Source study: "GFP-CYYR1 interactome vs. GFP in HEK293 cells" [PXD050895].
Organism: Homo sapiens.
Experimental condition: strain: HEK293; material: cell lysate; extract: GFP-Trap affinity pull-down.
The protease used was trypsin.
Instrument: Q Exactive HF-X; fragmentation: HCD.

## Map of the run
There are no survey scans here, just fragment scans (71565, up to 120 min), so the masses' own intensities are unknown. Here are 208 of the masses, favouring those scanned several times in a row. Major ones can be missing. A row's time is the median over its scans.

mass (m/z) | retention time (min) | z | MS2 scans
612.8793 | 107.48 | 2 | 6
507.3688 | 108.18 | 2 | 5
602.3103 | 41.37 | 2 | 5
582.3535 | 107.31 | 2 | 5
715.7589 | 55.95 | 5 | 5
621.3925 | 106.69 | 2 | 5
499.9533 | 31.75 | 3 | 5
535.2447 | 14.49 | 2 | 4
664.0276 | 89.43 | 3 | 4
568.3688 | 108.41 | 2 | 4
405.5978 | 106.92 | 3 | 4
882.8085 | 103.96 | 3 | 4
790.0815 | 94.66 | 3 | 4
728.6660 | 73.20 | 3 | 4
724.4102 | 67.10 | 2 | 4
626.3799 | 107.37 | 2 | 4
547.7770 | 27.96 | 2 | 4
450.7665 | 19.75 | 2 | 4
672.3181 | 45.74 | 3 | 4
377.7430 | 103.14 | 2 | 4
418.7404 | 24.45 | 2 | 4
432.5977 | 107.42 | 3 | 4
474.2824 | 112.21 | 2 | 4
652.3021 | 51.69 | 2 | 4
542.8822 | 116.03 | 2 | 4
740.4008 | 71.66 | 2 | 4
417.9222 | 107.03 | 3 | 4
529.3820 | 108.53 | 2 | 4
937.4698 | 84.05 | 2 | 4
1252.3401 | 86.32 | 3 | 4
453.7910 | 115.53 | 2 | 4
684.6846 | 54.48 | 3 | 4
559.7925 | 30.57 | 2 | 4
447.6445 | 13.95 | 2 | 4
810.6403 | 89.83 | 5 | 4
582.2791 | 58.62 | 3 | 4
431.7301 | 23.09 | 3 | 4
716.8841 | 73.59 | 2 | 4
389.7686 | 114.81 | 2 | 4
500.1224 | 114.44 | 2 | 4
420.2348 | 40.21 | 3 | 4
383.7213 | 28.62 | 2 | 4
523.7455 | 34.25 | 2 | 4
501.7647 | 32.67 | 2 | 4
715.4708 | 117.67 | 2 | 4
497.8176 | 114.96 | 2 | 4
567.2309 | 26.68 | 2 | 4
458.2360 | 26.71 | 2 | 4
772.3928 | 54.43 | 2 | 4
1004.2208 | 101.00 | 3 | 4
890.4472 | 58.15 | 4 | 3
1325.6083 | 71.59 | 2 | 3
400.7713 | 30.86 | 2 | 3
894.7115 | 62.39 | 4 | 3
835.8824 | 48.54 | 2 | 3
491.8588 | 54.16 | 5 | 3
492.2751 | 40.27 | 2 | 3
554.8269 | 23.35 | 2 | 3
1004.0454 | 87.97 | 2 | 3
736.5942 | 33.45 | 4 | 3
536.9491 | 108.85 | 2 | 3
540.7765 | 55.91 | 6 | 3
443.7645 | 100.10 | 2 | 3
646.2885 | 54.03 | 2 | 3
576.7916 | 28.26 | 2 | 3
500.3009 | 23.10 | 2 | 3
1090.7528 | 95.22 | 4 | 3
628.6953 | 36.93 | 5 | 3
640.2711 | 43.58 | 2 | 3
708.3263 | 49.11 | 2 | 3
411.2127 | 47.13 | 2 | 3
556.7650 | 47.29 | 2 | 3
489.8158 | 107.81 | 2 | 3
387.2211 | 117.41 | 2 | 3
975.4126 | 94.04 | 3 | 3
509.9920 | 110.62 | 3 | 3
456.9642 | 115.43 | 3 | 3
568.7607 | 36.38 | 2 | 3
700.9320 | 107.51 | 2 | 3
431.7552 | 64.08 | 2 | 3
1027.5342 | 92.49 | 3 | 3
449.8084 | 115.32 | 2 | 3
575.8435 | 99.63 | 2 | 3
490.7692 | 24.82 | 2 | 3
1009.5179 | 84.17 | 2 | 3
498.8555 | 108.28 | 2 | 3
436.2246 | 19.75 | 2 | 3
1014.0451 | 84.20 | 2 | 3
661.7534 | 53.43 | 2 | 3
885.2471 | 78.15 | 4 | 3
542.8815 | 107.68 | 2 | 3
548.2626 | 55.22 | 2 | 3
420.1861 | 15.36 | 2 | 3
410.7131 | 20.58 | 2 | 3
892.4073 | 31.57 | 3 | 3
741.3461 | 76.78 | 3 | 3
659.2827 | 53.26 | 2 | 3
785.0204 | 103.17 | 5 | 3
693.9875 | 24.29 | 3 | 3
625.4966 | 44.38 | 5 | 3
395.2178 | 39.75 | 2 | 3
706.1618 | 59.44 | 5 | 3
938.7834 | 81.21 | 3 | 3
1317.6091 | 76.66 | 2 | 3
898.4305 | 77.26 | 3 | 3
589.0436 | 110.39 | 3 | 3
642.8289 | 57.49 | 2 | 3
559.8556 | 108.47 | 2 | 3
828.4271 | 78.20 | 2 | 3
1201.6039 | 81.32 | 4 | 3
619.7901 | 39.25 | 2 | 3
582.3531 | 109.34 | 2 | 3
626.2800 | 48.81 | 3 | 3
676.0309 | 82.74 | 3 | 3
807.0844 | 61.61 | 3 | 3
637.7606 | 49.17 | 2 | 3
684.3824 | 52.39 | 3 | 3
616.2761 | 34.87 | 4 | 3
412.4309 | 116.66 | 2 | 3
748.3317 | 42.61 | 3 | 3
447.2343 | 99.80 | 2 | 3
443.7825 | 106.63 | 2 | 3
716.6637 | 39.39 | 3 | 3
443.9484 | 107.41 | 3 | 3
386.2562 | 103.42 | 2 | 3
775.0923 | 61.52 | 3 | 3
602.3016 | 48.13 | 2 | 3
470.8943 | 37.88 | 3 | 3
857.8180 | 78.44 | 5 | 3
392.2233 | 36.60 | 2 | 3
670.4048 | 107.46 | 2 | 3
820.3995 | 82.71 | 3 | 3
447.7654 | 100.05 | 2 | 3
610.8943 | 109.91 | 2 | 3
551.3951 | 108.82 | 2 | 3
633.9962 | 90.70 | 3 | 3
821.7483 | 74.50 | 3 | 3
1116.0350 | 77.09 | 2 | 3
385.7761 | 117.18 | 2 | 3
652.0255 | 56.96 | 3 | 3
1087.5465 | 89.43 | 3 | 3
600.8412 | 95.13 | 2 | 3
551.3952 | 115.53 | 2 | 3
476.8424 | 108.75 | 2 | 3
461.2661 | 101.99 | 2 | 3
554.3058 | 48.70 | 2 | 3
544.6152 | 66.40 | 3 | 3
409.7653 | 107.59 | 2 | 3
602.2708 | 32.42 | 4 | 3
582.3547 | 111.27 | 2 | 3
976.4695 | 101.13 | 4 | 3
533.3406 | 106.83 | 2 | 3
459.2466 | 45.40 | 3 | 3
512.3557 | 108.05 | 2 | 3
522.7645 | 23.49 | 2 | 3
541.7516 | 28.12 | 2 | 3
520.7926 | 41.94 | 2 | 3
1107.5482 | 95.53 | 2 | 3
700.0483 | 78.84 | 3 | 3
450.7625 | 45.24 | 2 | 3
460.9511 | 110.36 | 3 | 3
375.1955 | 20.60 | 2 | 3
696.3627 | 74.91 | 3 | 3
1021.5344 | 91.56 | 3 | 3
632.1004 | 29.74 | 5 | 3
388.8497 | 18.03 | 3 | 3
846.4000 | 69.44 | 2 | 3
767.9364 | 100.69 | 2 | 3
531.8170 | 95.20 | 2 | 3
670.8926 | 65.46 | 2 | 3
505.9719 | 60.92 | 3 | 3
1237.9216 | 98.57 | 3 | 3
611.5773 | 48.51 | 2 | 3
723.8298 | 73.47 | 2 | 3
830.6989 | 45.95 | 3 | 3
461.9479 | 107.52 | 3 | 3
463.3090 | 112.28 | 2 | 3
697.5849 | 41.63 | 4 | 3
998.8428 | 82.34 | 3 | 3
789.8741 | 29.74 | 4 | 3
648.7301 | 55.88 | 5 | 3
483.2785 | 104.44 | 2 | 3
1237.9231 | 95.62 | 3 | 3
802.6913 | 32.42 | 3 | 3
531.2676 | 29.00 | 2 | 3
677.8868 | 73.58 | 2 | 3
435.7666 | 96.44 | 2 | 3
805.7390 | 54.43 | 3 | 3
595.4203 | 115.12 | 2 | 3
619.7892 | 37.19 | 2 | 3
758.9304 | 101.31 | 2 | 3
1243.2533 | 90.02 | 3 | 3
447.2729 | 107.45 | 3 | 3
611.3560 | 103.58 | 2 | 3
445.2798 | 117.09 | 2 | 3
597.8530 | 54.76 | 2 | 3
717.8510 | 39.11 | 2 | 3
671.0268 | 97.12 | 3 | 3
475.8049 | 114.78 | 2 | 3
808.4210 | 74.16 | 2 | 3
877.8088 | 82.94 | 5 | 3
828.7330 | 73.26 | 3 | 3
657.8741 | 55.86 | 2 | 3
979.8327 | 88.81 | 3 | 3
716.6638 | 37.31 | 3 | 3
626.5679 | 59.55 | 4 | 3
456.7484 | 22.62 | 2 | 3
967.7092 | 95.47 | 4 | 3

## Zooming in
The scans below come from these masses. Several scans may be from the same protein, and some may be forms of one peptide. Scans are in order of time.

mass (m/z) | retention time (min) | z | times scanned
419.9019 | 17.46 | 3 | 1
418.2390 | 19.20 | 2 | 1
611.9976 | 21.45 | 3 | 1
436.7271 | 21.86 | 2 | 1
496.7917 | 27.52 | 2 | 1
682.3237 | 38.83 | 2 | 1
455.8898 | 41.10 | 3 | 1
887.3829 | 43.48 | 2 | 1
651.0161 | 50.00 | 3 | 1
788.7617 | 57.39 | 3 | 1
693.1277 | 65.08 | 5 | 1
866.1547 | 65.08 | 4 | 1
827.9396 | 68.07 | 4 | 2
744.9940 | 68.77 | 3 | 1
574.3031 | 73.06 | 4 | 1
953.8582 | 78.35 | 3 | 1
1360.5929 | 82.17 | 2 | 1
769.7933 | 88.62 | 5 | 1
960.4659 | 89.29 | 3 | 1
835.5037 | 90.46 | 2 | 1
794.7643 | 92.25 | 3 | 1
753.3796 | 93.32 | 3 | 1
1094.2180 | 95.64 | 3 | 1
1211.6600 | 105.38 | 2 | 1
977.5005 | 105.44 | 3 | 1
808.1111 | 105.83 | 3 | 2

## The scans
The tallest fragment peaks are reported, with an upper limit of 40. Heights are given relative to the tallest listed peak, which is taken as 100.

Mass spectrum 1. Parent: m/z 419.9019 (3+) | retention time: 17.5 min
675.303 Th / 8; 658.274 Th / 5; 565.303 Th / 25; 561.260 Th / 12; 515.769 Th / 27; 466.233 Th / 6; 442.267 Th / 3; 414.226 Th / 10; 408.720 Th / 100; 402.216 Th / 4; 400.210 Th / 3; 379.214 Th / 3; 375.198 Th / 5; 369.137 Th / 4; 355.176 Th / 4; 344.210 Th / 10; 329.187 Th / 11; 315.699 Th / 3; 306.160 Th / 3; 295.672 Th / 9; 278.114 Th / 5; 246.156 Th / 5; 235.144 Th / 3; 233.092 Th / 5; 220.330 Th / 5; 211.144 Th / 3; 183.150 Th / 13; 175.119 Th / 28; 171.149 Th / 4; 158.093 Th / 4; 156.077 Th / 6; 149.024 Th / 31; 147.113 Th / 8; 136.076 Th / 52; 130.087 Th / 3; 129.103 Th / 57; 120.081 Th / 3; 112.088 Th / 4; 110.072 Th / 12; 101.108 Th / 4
What it could be: {"KVVDPETGRTR": "confident, 99%"}
Annotated peaks: 101.108 = a1 | 112.088 = R-NH3 immonium | 158.093 = y1-NH3 | 175.119 = y1 | 211.144 = b2-NH3 | 295.672 = y5(2+) | 400.210 = y7-NH3(2+) | 408.720 = y7(2+) | 414.226 = prec-NH3(3+) | 442.267 = b4 | 466.233 = y8(2+) | 515.769 = y9(2+) | 565.303 = y10(2+)

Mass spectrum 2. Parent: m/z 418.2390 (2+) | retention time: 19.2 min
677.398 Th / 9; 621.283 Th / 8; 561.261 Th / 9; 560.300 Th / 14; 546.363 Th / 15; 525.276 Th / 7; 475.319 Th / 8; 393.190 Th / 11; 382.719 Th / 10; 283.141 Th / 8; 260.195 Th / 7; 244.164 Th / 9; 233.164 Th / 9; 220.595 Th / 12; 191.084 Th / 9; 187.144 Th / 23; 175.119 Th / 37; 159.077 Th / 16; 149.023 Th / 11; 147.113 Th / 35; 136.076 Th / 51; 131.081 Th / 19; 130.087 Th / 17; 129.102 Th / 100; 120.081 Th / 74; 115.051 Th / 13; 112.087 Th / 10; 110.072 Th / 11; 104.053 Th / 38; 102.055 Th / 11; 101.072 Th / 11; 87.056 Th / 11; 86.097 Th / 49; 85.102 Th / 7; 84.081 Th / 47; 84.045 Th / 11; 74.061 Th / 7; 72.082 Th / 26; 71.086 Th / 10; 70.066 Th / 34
What it could be: {"ASMASLKK": "confident, 99%"}
Annotated peaks: 84.081 = K-NH3 immonium | 86.097 = L/I immonium | 104.053 = M immonium | 129.102 = y1-H2O | 130.087 = y1-NH3 | 131.081 = a2 | 147.113 = y1 | 159.077 = b2 | 382.719 = y7(2+) | 475.319 = y4 | 546.363 = y5 | 561.261 = b6 | 677.398 = y6

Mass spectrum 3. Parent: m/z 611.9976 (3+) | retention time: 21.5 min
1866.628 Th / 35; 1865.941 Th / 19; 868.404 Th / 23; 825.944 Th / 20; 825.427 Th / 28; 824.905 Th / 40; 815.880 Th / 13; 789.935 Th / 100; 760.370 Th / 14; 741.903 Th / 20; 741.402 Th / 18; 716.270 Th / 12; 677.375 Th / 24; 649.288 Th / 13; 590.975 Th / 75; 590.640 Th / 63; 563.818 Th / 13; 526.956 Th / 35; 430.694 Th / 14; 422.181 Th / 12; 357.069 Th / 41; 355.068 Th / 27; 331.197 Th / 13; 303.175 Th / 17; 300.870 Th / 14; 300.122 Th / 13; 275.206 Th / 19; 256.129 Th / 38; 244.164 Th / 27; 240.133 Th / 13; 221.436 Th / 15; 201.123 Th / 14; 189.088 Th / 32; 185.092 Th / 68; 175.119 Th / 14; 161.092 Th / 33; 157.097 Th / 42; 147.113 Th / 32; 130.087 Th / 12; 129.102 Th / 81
What it could be: {"SPAPGAPTRSPSTPAKSPK": "probable, 90%"}
Annotated peaks: 129.102 = y1-H2O | 130.087 = y1-NH3 | 147.113 = y1 | 157.097 = a2 | 185.092 = b2 | 244.164 = y2 | 256.129 = b3 | 331.197 = y3 | 526.956 = y16(3+) | 677.375 = y13(2+) | 741.402 = y15(2+) | 741.903 = y15(2+) M+1 | 789.935 = y16(2+)

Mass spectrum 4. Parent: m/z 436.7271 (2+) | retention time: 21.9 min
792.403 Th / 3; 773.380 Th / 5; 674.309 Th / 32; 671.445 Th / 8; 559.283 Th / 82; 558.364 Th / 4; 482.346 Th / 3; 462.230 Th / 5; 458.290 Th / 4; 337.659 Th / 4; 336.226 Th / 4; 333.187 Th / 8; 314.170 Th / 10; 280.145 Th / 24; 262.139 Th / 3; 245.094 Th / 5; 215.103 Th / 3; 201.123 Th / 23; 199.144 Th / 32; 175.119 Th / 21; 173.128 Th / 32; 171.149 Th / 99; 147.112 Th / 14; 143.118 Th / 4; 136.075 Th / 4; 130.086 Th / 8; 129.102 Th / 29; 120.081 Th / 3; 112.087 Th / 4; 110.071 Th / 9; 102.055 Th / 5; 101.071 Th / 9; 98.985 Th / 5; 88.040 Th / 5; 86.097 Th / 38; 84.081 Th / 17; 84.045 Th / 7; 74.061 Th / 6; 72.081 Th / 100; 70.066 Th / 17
What it could be: {"VVDPETGR": "confident, 99%"}
Annotated peaks: 70.066 = P immonium | 72.081 = V immonium | 74.061 = T immonium | 84.045 = E-H2O immonium | 88.040 = D immonium | 102.055 = E immonium | 112.087 = R-NH3 immonium | 171.149 = a2 | 175.119 = y1 | 199.144 = b2 | 215.103 = internal VD | 280.145 = y5(2+) | 314.170 = b3 | 333.187 = y3 | 337.659 = y6(2+) | 462.230 = y4 | 559.283 = y5 | 674.309 = y6 | 773.380 = y7

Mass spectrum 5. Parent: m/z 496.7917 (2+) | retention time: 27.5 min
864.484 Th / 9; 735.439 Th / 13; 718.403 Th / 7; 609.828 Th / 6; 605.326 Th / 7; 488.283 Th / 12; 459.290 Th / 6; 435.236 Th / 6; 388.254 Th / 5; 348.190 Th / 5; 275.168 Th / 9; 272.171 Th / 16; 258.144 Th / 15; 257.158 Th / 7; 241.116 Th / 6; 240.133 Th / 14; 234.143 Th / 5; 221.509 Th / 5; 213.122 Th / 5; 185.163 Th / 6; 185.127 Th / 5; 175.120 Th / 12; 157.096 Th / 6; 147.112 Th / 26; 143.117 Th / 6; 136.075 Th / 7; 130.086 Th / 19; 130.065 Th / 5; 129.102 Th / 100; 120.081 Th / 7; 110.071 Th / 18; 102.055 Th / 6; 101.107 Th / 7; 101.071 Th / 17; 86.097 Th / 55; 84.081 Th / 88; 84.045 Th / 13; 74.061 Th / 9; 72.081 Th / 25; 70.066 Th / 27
What it could be: {"KEYLALQK": "confident, 99%"}
Annotated peaks: 84.045 = E-H2O immonium | 84.081 = K-NH3 immonium | 86.097 = L/I immonium | 101.071 = Q immonium | 101.107 = a1 | 102.055 = E immonium | 129.102 = y1-H2O | 130.086 = y1-NH3 | 136.075 = Y immonium | 147.112 = y1 | 240.133 = b2-H2O | 241.116 = b2-NH3 | 257.158 = y2-H2O | 258.144 = b2 | 275.168 = y2 | 348.190 = internal YLA | 388.254 = y3 | 459.290 = y4 | 488.283 = prec-NH3(2+) | 605.326 = b5 | 718.403 = b6 | 735.439 = y6 | 864.484 = y7

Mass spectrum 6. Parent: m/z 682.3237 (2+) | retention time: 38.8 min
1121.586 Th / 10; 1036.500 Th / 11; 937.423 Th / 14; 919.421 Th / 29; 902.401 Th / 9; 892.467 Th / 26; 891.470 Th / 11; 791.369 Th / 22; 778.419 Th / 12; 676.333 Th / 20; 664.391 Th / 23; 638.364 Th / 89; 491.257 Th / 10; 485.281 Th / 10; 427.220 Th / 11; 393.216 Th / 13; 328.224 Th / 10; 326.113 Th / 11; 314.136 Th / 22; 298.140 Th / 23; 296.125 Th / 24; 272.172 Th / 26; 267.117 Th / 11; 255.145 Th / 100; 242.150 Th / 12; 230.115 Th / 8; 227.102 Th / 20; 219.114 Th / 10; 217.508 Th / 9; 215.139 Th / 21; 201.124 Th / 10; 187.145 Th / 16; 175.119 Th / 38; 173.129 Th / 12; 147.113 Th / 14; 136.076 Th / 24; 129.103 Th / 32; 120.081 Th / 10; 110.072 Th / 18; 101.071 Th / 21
What it could be: {"[Acetyl]-TTSLQDGQSAASR": "probable, 90%"}
Annotated peaks: 101.071 = Q immonium | 175.119 = y1 | 227.102 = b2-H2O | 230.115 = internal SAA | 314.136 = b3-H2O | 427.220 = b4-H2O | 491.257 = y5 | 676.333 = y7 | 791.369 = y8 | 902.401 = y9-NH3 | 919.421 = y9

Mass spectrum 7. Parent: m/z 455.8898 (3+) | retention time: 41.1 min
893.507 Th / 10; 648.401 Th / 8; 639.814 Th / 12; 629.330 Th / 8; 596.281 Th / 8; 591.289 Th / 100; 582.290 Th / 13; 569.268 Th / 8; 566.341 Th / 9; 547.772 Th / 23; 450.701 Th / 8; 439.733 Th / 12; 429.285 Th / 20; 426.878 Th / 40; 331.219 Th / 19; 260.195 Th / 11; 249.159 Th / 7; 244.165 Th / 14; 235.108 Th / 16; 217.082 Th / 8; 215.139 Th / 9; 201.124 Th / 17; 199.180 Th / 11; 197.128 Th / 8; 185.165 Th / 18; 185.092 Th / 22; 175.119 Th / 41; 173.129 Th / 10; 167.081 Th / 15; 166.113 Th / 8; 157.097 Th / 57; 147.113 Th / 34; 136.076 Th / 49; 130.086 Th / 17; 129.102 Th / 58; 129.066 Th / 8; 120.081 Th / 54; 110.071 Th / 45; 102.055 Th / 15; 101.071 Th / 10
What it could be: {"SPSSEVWFDRR": "confident, 99%"}
Annotated peaks: 102.055 = E immonium | 120.081 = F immonium | 157.097 = a2 | 166.113 = y2(2+) | 167.081 = b2-H2O | 175.119 = y1 | 185.092 = b2 | 217.082 = internal SE | 331.219 = y2 | 426.878 = y10(3+) | 439.733 = y6(2+) | 547.772 = y8(2+) | 591.289 = y9(2+) | 596.281 = b10(2+) | 639.814 = y10(2+)

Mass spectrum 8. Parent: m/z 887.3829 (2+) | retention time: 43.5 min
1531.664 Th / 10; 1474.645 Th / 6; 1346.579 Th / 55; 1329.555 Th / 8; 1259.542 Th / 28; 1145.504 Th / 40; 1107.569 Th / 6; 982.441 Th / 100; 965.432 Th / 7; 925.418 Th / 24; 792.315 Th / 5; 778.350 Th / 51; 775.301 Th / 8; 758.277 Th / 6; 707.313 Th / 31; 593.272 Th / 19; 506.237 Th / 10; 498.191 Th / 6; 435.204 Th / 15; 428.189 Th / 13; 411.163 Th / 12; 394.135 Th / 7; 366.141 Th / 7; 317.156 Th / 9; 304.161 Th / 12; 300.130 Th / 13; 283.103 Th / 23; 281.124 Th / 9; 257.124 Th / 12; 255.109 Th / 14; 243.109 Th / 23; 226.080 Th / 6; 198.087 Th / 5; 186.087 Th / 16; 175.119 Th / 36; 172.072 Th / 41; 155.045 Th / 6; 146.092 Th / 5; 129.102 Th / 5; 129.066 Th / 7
What it could be: {"GNAGQSNYGFANSAMER": "confident, 99%"}
Annotated peaks: 129.066 = internal AG | 155.045 = b2-NH3 | 172.072 = b2 | 175.119 = y1 | 186.087 = internal NA | 226.080 = b3-NH3 | 243.109 = b3 | 257.124 = internal AGQ | 283.103 = b4-NH3 | 300.130 = b4 | 304.161 = y2 | 411.163 = b5-NH3 | 428.189 = b5 | 435.204 = y3 | 498.191 = b6-NH3 | 506.237 = y4 | 593.272 = y5 | 707.313 = y6 | 775.301 = b8-NH3 | 778.350 = y7 | 925.418 = y8 | 982.441 = y9 | 1145.504 = y10 | 1259.542 = y11 | 1329.555 = y12-NH3 | 1346.579 = y12 | 1474.645 = y13 | 1531.664 = y14

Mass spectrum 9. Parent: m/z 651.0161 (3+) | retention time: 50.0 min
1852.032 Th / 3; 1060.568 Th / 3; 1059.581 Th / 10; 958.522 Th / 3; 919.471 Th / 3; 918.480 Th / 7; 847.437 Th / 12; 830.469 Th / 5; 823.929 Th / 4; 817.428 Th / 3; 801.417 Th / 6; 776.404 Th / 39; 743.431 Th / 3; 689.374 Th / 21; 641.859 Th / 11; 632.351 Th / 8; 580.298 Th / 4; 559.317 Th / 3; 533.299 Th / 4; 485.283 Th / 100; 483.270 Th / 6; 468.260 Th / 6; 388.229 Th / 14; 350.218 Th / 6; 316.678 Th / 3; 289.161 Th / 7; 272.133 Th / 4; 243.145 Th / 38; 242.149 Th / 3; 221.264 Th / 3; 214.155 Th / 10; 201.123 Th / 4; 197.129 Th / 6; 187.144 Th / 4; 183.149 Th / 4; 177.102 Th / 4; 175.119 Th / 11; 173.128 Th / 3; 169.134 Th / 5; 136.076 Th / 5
What it could be: {"LVHPIEGSTTVFHSLASR": "likely, 75%"}
Annotated peaks: 175.119 = y1 | 350.218 = b3 | 533.299 = y5 | 580.298 = y16(3+) | 801.417 = y15(2+) | 817.428 = y7 | 919.471 = y17(2+)

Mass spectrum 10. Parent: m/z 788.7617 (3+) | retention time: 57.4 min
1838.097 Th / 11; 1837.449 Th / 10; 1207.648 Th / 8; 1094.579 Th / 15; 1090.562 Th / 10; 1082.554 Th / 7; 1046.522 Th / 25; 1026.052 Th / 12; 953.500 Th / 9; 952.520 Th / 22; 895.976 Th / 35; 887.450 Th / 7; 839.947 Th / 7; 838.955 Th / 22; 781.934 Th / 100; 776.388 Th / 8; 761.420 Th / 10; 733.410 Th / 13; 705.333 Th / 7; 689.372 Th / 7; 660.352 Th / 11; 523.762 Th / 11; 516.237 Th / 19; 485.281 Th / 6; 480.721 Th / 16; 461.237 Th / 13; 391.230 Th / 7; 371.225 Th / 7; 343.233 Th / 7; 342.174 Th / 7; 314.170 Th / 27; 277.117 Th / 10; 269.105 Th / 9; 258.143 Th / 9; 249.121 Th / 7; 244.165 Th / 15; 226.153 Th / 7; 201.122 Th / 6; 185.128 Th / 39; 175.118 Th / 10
What it could be: {"AIEFLNNPPEEAPRKPGIFPK": "probable, 90%"}
Annotated peaks: 185.128 = b2 | 226.153 = y2-H2O | 244.165 = y2 | 249.121 = internal EF-CO | 277.117 = internal EF | 314.170 = b3 | 342.174 = internal LNN | 391.230 = y3 | 461.237 = b4 | 733.410 = y13(2+) | 781.934 = y14(2+) | 838.955 = y15(2+) | 895.976 = y16(2+) | 952.520 = y17(2+) | 1026.052 = y18(2+) | 1090.562 = y19(2+)

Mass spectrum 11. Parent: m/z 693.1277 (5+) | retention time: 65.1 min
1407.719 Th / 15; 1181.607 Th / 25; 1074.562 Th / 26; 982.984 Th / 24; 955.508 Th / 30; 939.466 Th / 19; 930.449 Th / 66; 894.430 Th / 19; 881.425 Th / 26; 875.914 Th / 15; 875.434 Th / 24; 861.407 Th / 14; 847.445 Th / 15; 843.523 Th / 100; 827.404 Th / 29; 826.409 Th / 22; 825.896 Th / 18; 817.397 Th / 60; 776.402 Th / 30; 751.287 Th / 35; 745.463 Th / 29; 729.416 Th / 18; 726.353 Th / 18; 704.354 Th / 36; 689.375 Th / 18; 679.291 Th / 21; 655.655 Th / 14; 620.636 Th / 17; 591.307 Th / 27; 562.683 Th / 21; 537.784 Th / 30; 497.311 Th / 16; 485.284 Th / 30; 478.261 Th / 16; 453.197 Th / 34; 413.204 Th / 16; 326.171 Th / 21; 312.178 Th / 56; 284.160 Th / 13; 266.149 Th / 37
What it could be: {"TGGAYGEDLGADYNLSQVCDGKVSVHVIEGDHR": "probable, 90%"}
Annotated peaks: 312.178 = y2 | 478.261 = y13(3+) | 655.655 = y18(3+) | 726.353 = y6 | 751.287 = b8 | 817.397 = y15-NH3(2+) | 825.896 = y15(2+) | 875.434 = y16(2+) | 930.449 = y17-H2O(2+) | 939.466 = y17(2+) | 982.984 = y18(2+)

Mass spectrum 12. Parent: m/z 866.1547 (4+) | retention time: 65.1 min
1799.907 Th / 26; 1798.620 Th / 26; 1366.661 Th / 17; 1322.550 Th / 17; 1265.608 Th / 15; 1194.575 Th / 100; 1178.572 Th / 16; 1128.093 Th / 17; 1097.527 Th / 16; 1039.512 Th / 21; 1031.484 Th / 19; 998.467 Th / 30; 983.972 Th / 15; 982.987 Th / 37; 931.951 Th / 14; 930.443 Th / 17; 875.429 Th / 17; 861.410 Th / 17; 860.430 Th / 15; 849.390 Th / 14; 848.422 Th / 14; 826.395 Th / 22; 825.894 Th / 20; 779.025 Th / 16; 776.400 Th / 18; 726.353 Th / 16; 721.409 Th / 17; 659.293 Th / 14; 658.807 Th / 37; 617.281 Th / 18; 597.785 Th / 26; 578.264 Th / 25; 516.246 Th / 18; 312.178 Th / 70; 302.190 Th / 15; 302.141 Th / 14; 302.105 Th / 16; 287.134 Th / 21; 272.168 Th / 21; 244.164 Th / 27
The same neutral mass as scan 11, at another charge and at about the same time. Recurring here: scan 11's y2, y6, y15(2+), y16(2+) and y18(2+).
What it could be: {"TGGAYGEDLGADYNLSQVCDGKVSVHVIEGDHR": "possible, 60%"}
Annotated peaks: 287.134 = b4 | 312.178 = y2 | 726.353 = y6 | 825.894 = y15(2+) | 826.395 = y15(2+) M+1 | 875.429 = y16(2+) | 982.987 = y18(2+) | 1039.512 = y19(2+)

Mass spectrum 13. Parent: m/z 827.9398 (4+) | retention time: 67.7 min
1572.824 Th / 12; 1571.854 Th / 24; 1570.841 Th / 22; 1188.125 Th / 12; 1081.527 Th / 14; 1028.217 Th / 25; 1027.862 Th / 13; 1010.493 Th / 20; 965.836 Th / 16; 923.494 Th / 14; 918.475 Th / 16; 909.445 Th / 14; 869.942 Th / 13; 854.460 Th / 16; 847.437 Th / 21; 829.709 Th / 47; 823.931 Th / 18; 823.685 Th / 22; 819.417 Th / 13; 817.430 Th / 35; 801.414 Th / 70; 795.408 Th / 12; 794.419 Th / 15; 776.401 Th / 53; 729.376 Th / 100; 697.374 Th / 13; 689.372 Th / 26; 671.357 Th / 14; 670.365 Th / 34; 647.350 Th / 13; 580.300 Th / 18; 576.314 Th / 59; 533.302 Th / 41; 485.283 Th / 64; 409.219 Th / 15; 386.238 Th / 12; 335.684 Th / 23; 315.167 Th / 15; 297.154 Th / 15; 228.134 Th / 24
What it could be: {"LNSVQSSERPLFLVHPIEGSTTVFHSLASR": "probable, 90%"}
Annotated peaks: 228.134 = b2 | 297.154 = b3-H2O | 315.167 = b3 | 335.684 = y6(2+) | 409.219 = y7(2+) | 533.302 = y5 | 580.300 = y16(3+) | 670.365 = y6 | 801.414 = y15(2+) | 817.430 = y7 | 823.685 = prec-NH3(4+) | 823.931 = prec-NH3(4+) M+1 | 854.460 = b15(2+) | 869.942 = y16(2+) | 965.836 = y26(3+) | 1027.862 = y28(3+) | 1081.527 = b10-NH3 | 1188.125 = b22-H2O(2+) | 1570.841 = b14 | 1571.854 = b14 M+1

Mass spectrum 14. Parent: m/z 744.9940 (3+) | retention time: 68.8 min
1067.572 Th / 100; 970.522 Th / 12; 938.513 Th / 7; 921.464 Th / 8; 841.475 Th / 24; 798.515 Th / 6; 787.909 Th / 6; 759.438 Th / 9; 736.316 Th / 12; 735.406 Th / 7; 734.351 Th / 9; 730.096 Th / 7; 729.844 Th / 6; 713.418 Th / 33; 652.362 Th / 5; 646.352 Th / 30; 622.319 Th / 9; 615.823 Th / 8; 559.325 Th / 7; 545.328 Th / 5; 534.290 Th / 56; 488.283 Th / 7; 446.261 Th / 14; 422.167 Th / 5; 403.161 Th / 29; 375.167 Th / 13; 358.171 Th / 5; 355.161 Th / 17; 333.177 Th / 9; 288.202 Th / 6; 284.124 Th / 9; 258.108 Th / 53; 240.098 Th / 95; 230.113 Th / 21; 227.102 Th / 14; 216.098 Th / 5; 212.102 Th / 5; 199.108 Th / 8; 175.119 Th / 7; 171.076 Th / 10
What it could be: {"TGGAYGEDLGADYNLSQVCDGK": "possible, 60%"}
Annotated peaks: 216.098 = b3 | 422.167 = y4 | 736.316 = y7

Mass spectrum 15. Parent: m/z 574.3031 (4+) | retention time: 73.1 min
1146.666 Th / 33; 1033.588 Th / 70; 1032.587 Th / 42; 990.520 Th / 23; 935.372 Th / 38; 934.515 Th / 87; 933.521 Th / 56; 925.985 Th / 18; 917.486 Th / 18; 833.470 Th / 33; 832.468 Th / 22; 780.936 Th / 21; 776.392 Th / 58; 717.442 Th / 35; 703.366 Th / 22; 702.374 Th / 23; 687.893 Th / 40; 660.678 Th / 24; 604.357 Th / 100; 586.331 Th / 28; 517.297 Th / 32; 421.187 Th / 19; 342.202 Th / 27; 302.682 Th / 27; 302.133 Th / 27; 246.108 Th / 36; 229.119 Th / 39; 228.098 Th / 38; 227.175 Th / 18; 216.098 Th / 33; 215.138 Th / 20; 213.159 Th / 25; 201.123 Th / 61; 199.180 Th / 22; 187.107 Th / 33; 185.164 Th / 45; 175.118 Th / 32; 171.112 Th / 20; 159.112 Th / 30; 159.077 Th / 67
What it could be: {"SGAVEETFRIVKDSLSDDVVK": "possible, 60%"}
Annotated peaks: 216.098 = b3 | 660.678 = y17(3+) | 917.486 = y16-NH3(2+) | 925.985 = y16(2+) | 990.520 = y17(2+)
Another precursor seems to contribute: TGSVDIIVTDLPFGKR, 3+, precursor 573.32. Ions: 159.077 = b2 | 175.118 = y1 | 246.108 = b3 | 604.357 = y5 | 717.442 = y6 | 832.468 = y7 | 933.521 = y8 | 1032.587 = y9

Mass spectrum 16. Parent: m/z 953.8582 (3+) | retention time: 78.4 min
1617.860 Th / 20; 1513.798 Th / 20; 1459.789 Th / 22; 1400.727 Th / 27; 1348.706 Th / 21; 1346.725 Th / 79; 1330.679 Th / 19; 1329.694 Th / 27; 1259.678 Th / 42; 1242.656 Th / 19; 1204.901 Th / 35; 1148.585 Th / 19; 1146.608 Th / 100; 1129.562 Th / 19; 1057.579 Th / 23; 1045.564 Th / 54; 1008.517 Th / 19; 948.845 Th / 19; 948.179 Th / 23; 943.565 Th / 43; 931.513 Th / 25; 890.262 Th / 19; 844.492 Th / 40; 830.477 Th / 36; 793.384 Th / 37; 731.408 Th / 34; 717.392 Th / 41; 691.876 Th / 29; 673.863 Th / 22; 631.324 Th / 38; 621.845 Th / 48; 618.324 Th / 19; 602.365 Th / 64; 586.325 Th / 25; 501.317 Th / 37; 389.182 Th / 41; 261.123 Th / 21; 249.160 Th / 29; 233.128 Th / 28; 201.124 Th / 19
What it could be: {"KFGGIDILVNNASAISLTNTLDTPTKR": "confident, 99%"}
Annotated peaks: 201.124 = internal IS | 501.317 = y4 | 586.325 = b11(2+) | 602.365 = y5 | 618.324 = b6 | 621.845 = b12(2+) | 673.863 = y12(2+) | 691.876 = b14-H2O(2+) | 717.392 = y6 | 731.408 = b7 | 830.477 = y7 | 844.492 = b8 | 931.513 = y8 | 943.565 = b9 | 948.179 = prec-NH3(3+) | 1045.564 = y9 | 1129.562 = y10-NH3 | 1146.608 = y10 | 1242.656 = y11-NH3 | 1259.678 = y11 | 1329.694 = b13 | 1346.725 = y12 | 1400.727 = b14 | 1459.789 = y13 | 1513.798 = y14-NH3 | 1617.860 = y15

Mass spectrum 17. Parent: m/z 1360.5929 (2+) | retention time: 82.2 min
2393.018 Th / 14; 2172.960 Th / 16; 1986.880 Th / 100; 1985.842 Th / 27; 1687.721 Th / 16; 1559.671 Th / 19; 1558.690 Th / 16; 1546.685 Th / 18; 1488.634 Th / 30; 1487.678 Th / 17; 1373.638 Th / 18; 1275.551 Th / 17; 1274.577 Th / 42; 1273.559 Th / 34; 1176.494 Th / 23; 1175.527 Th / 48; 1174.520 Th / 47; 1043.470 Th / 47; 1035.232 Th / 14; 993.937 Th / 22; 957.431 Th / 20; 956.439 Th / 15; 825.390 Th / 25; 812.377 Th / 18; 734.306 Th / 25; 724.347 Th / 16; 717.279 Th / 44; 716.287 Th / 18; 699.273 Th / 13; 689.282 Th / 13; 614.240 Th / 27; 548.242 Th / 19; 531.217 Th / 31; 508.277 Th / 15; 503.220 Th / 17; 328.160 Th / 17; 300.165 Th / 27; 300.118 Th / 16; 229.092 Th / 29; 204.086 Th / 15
What it could be: {"GGNVGYGEPSDQ[Deamidated]ADVVMSMTTDDFVK": "probable, 85%"}
Annotated peaks: 229.092 = b3 | 300.118 = internal PSD | 300.165 = a4 | 328.160 = b4 | 508.277 = y4 | 531.217 = b6-NH3 | 548.242 = b6 | 716.287 = b8-H2O | 717.279 = b8-NH3 | 724.347 = y6 | 734.306 = b8 | 825.390 = y7 | 956.439 = y8 | 993.937 = y18(2+) | 1043.470 = y9 | 1174.520 = y10 | 1175.527 = y10 M+1 | 1273.559 = y11 | 1487.678 = y13 | 1546.685 = b16 | 1558.690 = y14 | 1986.880 = y18 | 2172.960 = y20 | 2393.018 = y22

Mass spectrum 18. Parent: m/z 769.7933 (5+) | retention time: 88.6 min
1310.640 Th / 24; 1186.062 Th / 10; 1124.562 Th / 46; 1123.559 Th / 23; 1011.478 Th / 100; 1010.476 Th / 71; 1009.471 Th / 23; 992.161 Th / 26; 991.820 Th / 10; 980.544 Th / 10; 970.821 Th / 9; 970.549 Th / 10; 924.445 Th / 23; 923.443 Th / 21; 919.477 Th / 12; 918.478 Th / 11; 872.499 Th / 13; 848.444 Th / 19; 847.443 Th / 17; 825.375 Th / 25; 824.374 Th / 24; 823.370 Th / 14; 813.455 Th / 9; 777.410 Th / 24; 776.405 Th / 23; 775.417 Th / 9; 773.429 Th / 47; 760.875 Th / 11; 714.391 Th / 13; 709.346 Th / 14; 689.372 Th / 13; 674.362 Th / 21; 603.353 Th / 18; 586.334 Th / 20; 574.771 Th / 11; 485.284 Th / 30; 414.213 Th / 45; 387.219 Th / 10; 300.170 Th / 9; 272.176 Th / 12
What it could be: {"FRLEQVVPAFQDLVYGWNRHEVASVEGDPVIM[Oxidation]K": "possible, 60%"}
Annotated peaks: 387.219 = b6(2+) | 485.284 = b8(2+) | 586.334 = y5-NH3 | 603.353 = y5 | 674.362 = b5 | 773.429 = b6 | 872.499 = b7 | 991.820 = y26(3+) | 992.161 = y26(3+) M+1

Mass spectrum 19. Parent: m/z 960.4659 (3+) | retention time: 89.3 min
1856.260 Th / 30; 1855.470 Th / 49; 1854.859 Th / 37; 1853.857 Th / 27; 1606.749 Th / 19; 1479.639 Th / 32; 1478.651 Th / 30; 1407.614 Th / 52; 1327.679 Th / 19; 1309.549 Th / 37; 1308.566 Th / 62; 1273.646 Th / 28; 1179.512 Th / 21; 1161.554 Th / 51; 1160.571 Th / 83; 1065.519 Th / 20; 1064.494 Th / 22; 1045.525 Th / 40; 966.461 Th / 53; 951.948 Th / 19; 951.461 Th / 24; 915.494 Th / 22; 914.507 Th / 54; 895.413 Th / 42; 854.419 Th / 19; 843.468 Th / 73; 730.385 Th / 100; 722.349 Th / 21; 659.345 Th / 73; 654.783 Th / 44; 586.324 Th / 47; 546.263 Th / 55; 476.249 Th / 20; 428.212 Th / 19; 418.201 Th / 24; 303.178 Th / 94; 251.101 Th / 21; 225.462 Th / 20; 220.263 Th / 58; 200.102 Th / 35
What it could be: {"SYENLSRDVDEVAQLDMALALQDQR": "confident, 99%"}
Annotated peaks: 200.102 = internal AQ | 251.101 = b2 | 303.178 = y2 | 418.201 = y3 | 428.212 = internal EVAQ | 546.263 = y4 | 654.783 = b11(2+) | 659.345 = y5 | 730.385 = y6 | 843.468 = y7 | 914.507 = y8 | 1064.494 = b9 | 1160.571 = y10 | 1179.512 = b10 | 1273.646 = y11 | 1308.566 = b11 | 1407.614 = b12 | 1478.651 = b13 | 1606.749 = b14

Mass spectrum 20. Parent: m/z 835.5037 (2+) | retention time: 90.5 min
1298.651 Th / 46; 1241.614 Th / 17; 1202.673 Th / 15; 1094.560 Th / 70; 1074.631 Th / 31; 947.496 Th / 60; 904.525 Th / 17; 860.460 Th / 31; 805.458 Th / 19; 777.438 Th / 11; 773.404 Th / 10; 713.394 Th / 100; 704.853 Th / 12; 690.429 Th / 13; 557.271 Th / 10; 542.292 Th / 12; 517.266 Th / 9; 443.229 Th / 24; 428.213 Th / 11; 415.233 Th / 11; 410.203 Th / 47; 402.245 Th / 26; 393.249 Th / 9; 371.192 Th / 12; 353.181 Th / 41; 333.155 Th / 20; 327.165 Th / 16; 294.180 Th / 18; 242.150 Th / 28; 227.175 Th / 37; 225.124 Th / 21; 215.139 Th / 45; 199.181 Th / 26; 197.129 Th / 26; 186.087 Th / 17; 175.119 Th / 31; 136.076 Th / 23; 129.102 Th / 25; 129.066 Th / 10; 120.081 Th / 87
What it could be: {"LIIQQGLVDGVFLVR": "confident, 99%"}
Annotated peaks: 120.081 = F immonium | 175.119 = y1 | 199.181 = a2 | 227.175 = b2 | 690.429 = y6 | 805.458 = y7 | 904.525 = y8 | 1074.631 = y10
Another precursor seems to contribute: EIQGFFSFPVDNLR, 2+, precursor 834.92. Ions: 371.192 = b3 | 402.245 = y3 | 428.213 = b4 | 713.394 = y6 | 860.460 = y7 | 947.496 = y8 | 1094.560 = y9 | 1298.651 = y11

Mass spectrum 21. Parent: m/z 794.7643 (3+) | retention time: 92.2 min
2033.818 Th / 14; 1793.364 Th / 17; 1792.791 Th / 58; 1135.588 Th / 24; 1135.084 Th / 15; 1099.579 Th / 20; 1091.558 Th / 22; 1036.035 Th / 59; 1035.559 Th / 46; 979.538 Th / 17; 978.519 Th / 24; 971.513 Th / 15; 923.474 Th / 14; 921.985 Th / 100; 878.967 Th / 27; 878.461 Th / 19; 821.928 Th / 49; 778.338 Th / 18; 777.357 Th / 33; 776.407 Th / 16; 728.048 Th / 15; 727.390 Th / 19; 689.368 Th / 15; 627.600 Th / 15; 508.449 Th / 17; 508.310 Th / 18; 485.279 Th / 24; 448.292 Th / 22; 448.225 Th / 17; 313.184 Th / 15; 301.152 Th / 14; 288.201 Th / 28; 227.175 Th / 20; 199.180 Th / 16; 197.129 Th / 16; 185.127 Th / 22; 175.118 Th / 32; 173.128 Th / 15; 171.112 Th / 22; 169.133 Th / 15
What it could be: {"IAQNLSIFLSSFRVPYEEIR": "probable, 90%"}
Annotated peaks: 175.118 = y1 | 185.127 = b2 | 288.201 = y2 | 313.184 = b3 | 821.928 = y13(2+) | 878.461 = y14(2+) | 878.967 = y14(2+) M+1 | 921.985 = y15(2+) | 978.519 = y16(2+) | 1035.559 = y17(2+) | 1099.579 = y18(2+) | 1135.084 = y19(2+) | 1135.588 = y19(2+) M+1

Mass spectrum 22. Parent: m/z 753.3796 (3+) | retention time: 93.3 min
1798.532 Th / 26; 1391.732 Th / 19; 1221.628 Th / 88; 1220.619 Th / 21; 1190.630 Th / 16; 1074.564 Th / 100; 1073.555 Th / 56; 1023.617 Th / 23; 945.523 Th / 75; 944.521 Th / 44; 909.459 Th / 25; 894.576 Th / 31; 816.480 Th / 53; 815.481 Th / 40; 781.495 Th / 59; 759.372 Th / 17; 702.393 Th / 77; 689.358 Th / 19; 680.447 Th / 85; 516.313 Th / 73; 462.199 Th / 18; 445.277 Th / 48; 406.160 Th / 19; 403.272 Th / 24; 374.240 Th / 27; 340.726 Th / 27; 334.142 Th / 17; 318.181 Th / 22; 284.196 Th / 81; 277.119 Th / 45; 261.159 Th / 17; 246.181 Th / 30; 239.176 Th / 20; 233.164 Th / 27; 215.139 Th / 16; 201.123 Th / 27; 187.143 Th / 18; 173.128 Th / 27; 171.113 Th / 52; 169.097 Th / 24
What it could be: {"YTLTMEDLTPALSEYGINVK": "possible, 60%"}
Annotated peaks: 246.181 = y2 | 909.459 = y8 | 1190.630 = y11
Another precursor seems to contribute: LGLFEELWAAQVK, 2+, precursor 752.41. Ions: 171.113 = b2 | 284.196 = b3 | 374.240 = y3 | 445.277 = y4 | 516.313 = y5 | 702.393 = y6 | 815.481 = y7 | 944.521 = y8

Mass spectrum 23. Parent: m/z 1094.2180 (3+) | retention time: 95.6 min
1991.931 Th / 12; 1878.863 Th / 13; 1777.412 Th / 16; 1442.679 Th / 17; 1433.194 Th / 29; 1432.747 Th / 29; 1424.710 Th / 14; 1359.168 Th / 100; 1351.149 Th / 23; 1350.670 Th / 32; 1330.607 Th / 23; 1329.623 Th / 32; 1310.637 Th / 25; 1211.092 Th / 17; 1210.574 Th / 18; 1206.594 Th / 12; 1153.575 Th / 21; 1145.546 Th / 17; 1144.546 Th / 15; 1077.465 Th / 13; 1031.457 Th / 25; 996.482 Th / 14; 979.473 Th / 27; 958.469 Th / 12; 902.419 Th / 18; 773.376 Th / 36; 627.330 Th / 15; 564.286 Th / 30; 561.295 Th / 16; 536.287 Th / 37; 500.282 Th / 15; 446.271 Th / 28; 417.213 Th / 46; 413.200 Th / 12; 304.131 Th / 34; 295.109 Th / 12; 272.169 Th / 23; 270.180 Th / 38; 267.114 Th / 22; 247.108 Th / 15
What it could be: {"LGVM[Oxidation]FPSLDTLVLANNHLNAIEEPDDSLAR": "probable, 90%"}
Annotated peaks: 247.108 = internal VM[Oxidation] | 267.114 = internal M[Oxidation]F-CO | 270.180 = b3 | 295.109 = internal M[Oxidation]F | 304.131 = internal GVM[Oxidation] | 413.200 = internal PSLD | 417.213 = b4 | 446.271 = y4 | 500.282 = b5-CH4SO | 536.287 = a5 | 561.295 = y5 | 564.286 = b5 | 627.330 = internal PSLDTL | 773.376 = y7 | 902.419 = y8 | 958.469 = b9-H2O | 996.482 = y18(2+) | 1031.457 = y9 | 1144.546 = y10 | 1145.546 = y10 M+1 | 1329.623 = y12 | 1350.670 = y25-NH3(2+) | 1359.168 = y25(2+) | 1424.710 = y13-H2O | 1878.863 = y17

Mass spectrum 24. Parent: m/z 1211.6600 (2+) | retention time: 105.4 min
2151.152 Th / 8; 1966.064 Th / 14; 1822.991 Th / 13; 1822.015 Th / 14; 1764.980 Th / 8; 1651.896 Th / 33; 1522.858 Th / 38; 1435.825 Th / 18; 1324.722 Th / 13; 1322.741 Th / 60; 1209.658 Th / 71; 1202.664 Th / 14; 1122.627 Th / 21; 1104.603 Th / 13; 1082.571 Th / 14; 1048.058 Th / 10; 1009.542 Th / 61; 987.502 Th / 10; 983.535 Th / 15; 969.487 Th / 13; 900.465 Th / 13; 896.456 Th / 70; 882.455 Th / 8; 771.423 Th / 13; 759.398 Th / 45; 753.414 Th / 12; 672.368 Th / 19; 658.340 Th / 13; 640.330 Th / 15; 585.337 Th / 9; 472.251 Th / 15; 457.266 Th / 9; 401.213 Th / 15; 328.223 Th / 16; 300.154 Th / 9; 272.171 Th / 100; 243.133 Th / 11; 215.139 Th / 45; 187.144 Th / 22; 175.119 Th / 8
What it could be: {"TLLEGSGLESIISIIHSSLAEPR": "confident, 99%"}
Annotated peaks: 175.119 = y1 | 187.144 = a2 | 215.139 = b2 | 243.133 = internal LE | 272.171 = y2 | 300.154 = internal LEG | 328.223 = b3 | 401.213 = y3 | 457.266 = b4 | 472.251 = y4 | 585.337 = y5 | 640.330 = b7-H2O | 658.340 = b7 | 672.368 = y6 | 753.414 = b8-H2O | 759.398 = y7 | 771.423 = b8 | 882.455 = b9-H2O | 896.456 = y8 | 900.465 = b9 | 969.487 = b10-H2O | 983.535 = y19(2+) | 987.502 = b10 | 1009.542 = y9 | 1048.058 = y20(2+) | 1082.571 = b11-H2O | 1104.603 = y21(2+) | 1122.627 = y10 | 1202.664 = prec-H2O(2+) | 1209.658 = y11 | 1322.741 = y12 | 1435.825 = y13 | 1522.858 = y14 | 1651.896 = y15 | 1764.980 = y16 | 1822.015 = y17 | 1966.064 = y19 | 2151.152 = b21

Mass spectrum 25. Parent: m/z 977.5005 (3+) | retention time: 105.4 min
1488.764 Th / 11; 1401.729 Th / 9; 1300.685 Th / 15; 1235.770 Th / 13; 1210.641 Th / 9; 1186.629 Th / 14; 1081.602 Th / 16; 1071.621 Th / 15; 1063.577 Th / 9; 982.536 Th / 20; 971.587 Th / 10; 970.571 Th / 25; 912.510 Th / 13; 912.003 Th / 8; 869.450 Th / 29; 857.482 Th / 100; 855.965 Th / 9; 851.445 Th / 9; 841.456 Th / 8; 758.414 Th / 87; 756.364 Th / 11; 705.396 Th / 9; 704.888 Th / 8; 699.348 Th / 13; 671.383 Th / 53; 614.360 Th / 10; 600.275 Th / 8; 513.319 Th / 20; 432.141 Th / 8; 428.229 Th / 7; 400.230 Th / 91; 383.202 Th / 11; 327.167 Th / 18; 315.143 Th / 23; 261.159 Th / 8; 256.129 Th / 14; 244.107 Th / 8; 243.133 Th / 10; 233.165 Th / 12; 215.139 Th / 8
What it could be: {"WGAIGDVGILVETMSTNDTIVSGTLPQR": "confident, 98%"}
Annotated peaks: 215.139 = internal TI | 244.107 = b2 | 315.143 = b3 | 383.202 = y3-NH3 | 400.230 = y3 | 428.229 = b4 | 513.319 = y4 | 600.275 = b6 | 614.360 = y5 | 671.383 = y6 | 699.348 = b7 | 756.364 = b8 | 758.414 = y7 | 841.456 = a9 | 851.445 = b9-H2O | 857.482 = y8 | 869.450 = b9 | 970.571 = y9 | 982.536 = b10 | 1071.621 = y10 | 1081.602 = b11 | 1186.629 = y11 | 1210.641 = b12 | 1300.685 = y12 | 1401.729 = y13 | 1488.764 = y14

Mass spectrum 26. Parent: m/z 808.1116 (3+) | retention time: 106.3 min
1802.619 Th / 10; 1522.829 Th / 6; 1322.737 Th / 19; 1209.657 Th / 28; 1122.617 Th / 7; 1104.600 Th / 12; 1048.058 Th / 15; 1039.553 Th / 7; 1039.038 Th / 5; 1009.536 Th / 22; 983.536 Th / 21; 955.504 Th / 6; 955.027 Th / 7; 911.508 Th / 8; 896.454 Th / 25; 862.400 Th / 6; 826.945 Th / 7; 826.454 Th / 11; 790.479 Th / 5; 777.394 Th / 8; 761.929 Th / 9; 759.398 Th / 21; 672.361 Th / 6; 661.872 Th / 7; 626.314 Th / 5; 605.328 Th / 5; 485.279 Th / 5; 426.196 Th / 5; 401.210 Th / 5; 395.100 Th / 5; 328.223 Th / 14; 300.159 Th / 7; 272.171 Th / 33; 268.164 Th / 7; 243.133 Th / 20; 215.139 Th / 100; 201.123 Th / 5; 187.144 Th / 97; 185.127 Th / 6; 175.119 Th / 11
The same neutral mass as scan 24, in a different charge state. Recurring here: that scan's y9, y10, y11, y12, y14, y19(2+), y20(2+) and y21(2+).
What it could be: {"TLLEGSGLESIISIIHSSLAEPR": "confident, 99%"}
Annotated peaks: 175.119 = y1 | 185.127 = internal LA | 187.144 = a2 | 201.123 = internal SI | 215.139 = b2 | 243.133 = internal LE | 272.171 = y2 | 328.223 = b3 | 401.210 = y3 | 605.328 = y11(2+) | 661.872 = y12(2+) | 672.361 = y6 | 759.398 = y7 | 761.929 = y14(2+) | 826.454 = y15(2+) | 896.454 = y8 | 911.508 = y17(2+) | 955.027 = y18(2+) | 983.536 = y19(2+) | 1009.536 = y9 | 1039.038 = y20-H2O(2+) | 1039.553 = y20-NH3(2+) | 1048.058 = y20(2+) | 1104.600 = y21(2+) | 1122.617 = y10 | 1209.657 = y11 | 1322.737 = y12 | 1522.829 = y14

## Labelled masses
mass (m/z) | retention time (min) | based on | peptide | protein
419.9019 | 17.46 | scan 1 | KVVDPETGRTR | ARL6IP4
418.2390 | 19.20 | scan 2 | ASMASLKK | LARP7
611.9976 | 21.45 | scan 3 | SPAPGAPTRSPSTPAKSPK | MYBBP1A
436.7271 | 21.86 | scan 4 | VVDPETGR | ARL6IP4
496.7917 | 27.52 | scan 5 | KEYLALQK | LARP7
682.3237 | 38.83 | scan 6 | [Acetyl]-TTSLQDGQSAASR | GRB14
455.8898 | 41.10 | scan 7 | SPSSEVWFDRR | MTOR
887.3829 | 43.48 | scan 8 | GNAGQSNYGFANSAMER | FASN
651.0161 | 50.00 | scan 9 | LVHPIEGSTTVFHSLASR (uncertain) | FASN, if the peptide is right
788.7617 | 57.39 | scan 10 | AIEFLNNPPEEAPRKPGIFPK | LARP7
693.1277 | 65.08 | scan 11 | TGGAYGEDLGADYNLSQVCDGKVSVHVIEGDHR | FASN
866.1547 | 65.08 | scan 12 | TGGAYGEDLGADYNLSQVCDGKVSVHVIEGDHR (uncertain) | FASN, if the peptide is right
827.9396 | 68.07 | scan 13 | LNSVQSSERPLFLVHPIEGSTTVFHSLASR | FASN
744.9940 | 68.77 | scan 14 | TGGAYGEDLGADYNLSQVCDGK (uncertain) | FASN, if the peptide is right
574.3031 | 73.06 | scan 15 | SGAVEETFRIVKDSLSDDVVK (uncertain) | HSDL2, if the peptide is right
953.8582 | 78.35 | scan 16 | KFGGIDILVNNASAISLTNTLDTPTKR | HSDL2
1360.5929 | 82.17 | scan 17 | GGNVGYGEPSDQ[Deamidated]ADVVMSMTTDDFVK | HSDL2
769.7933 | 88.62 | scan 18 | FRLEQVVPAFQDLVYGWNRHEVASVEGDPVIM[Oxidation]K (uncertain) | EARS2, if the peptide is right
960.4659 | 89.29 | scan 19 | SYENLSRDVDEVAQLDMALALQDQR | FBXO30
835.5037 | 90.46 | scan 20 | LIIQQGLVDGVFLVR | GRB14
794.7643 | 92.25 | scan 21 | IAQNLSIFLSSFRVPYEEIR | DIAPH3
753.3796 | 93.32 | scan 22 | YTLTMEDLTPALSEYGINVK (uncertain) | TAF10, if the peptide is right
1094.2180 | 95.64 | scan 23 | LGVM[Oxidation]FPSLDTLVLANNHLNAIEEPDDSLAR | TBCEL
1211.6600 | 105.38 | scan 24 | TLLEGSGLESIISIIHSSLAEPR | FASN
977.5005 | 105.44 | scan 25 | WGAIGDVGILVETMSTNDTIVSGTLPQR | FASN
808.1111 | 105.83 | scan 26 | TLLEGSGLESIISIIHSSLAEPR | FASN

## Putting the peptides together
- Scans 1 and 4: 2 peptides of ADP-ribosylation factor-like protein 6-interacting protein 4 (ARL6IP4, Q66PJ3). These scans cover residues 186-196 of its 237 residues.
- Scans 2, 5 and 10: 3 peptides of La-related protein 7 (LARP7, Q4G0J3). These scans cover residues 182-202 and 389-404 of its 582 residues.
- Scans 6 and 20: 2 peptides of Growth factor receptor-bound protein 14 (GRB14, Q14449). These scans cover residues 2-14 and 452-466 of its 540 residues.
- Scans 8, 11, 13, 24, 25 and 26: 5 peptides of Fatty acid synthase (FASN, P49327). These scans cover residues 2027-2043, 2060-2087, 2234-2263 and 2450-2505 of its 2511 residues. Scans 9, 12 and 14 may belong here too.
- Scans 16 and 17: 2 peptides of Hydroxysteroid dehydrogenase-like protein 2 (HSDL2, Q6YN16). These scans cover residues 91-117 and 353-378 of its 418 residues. Scan 15 may belong here too.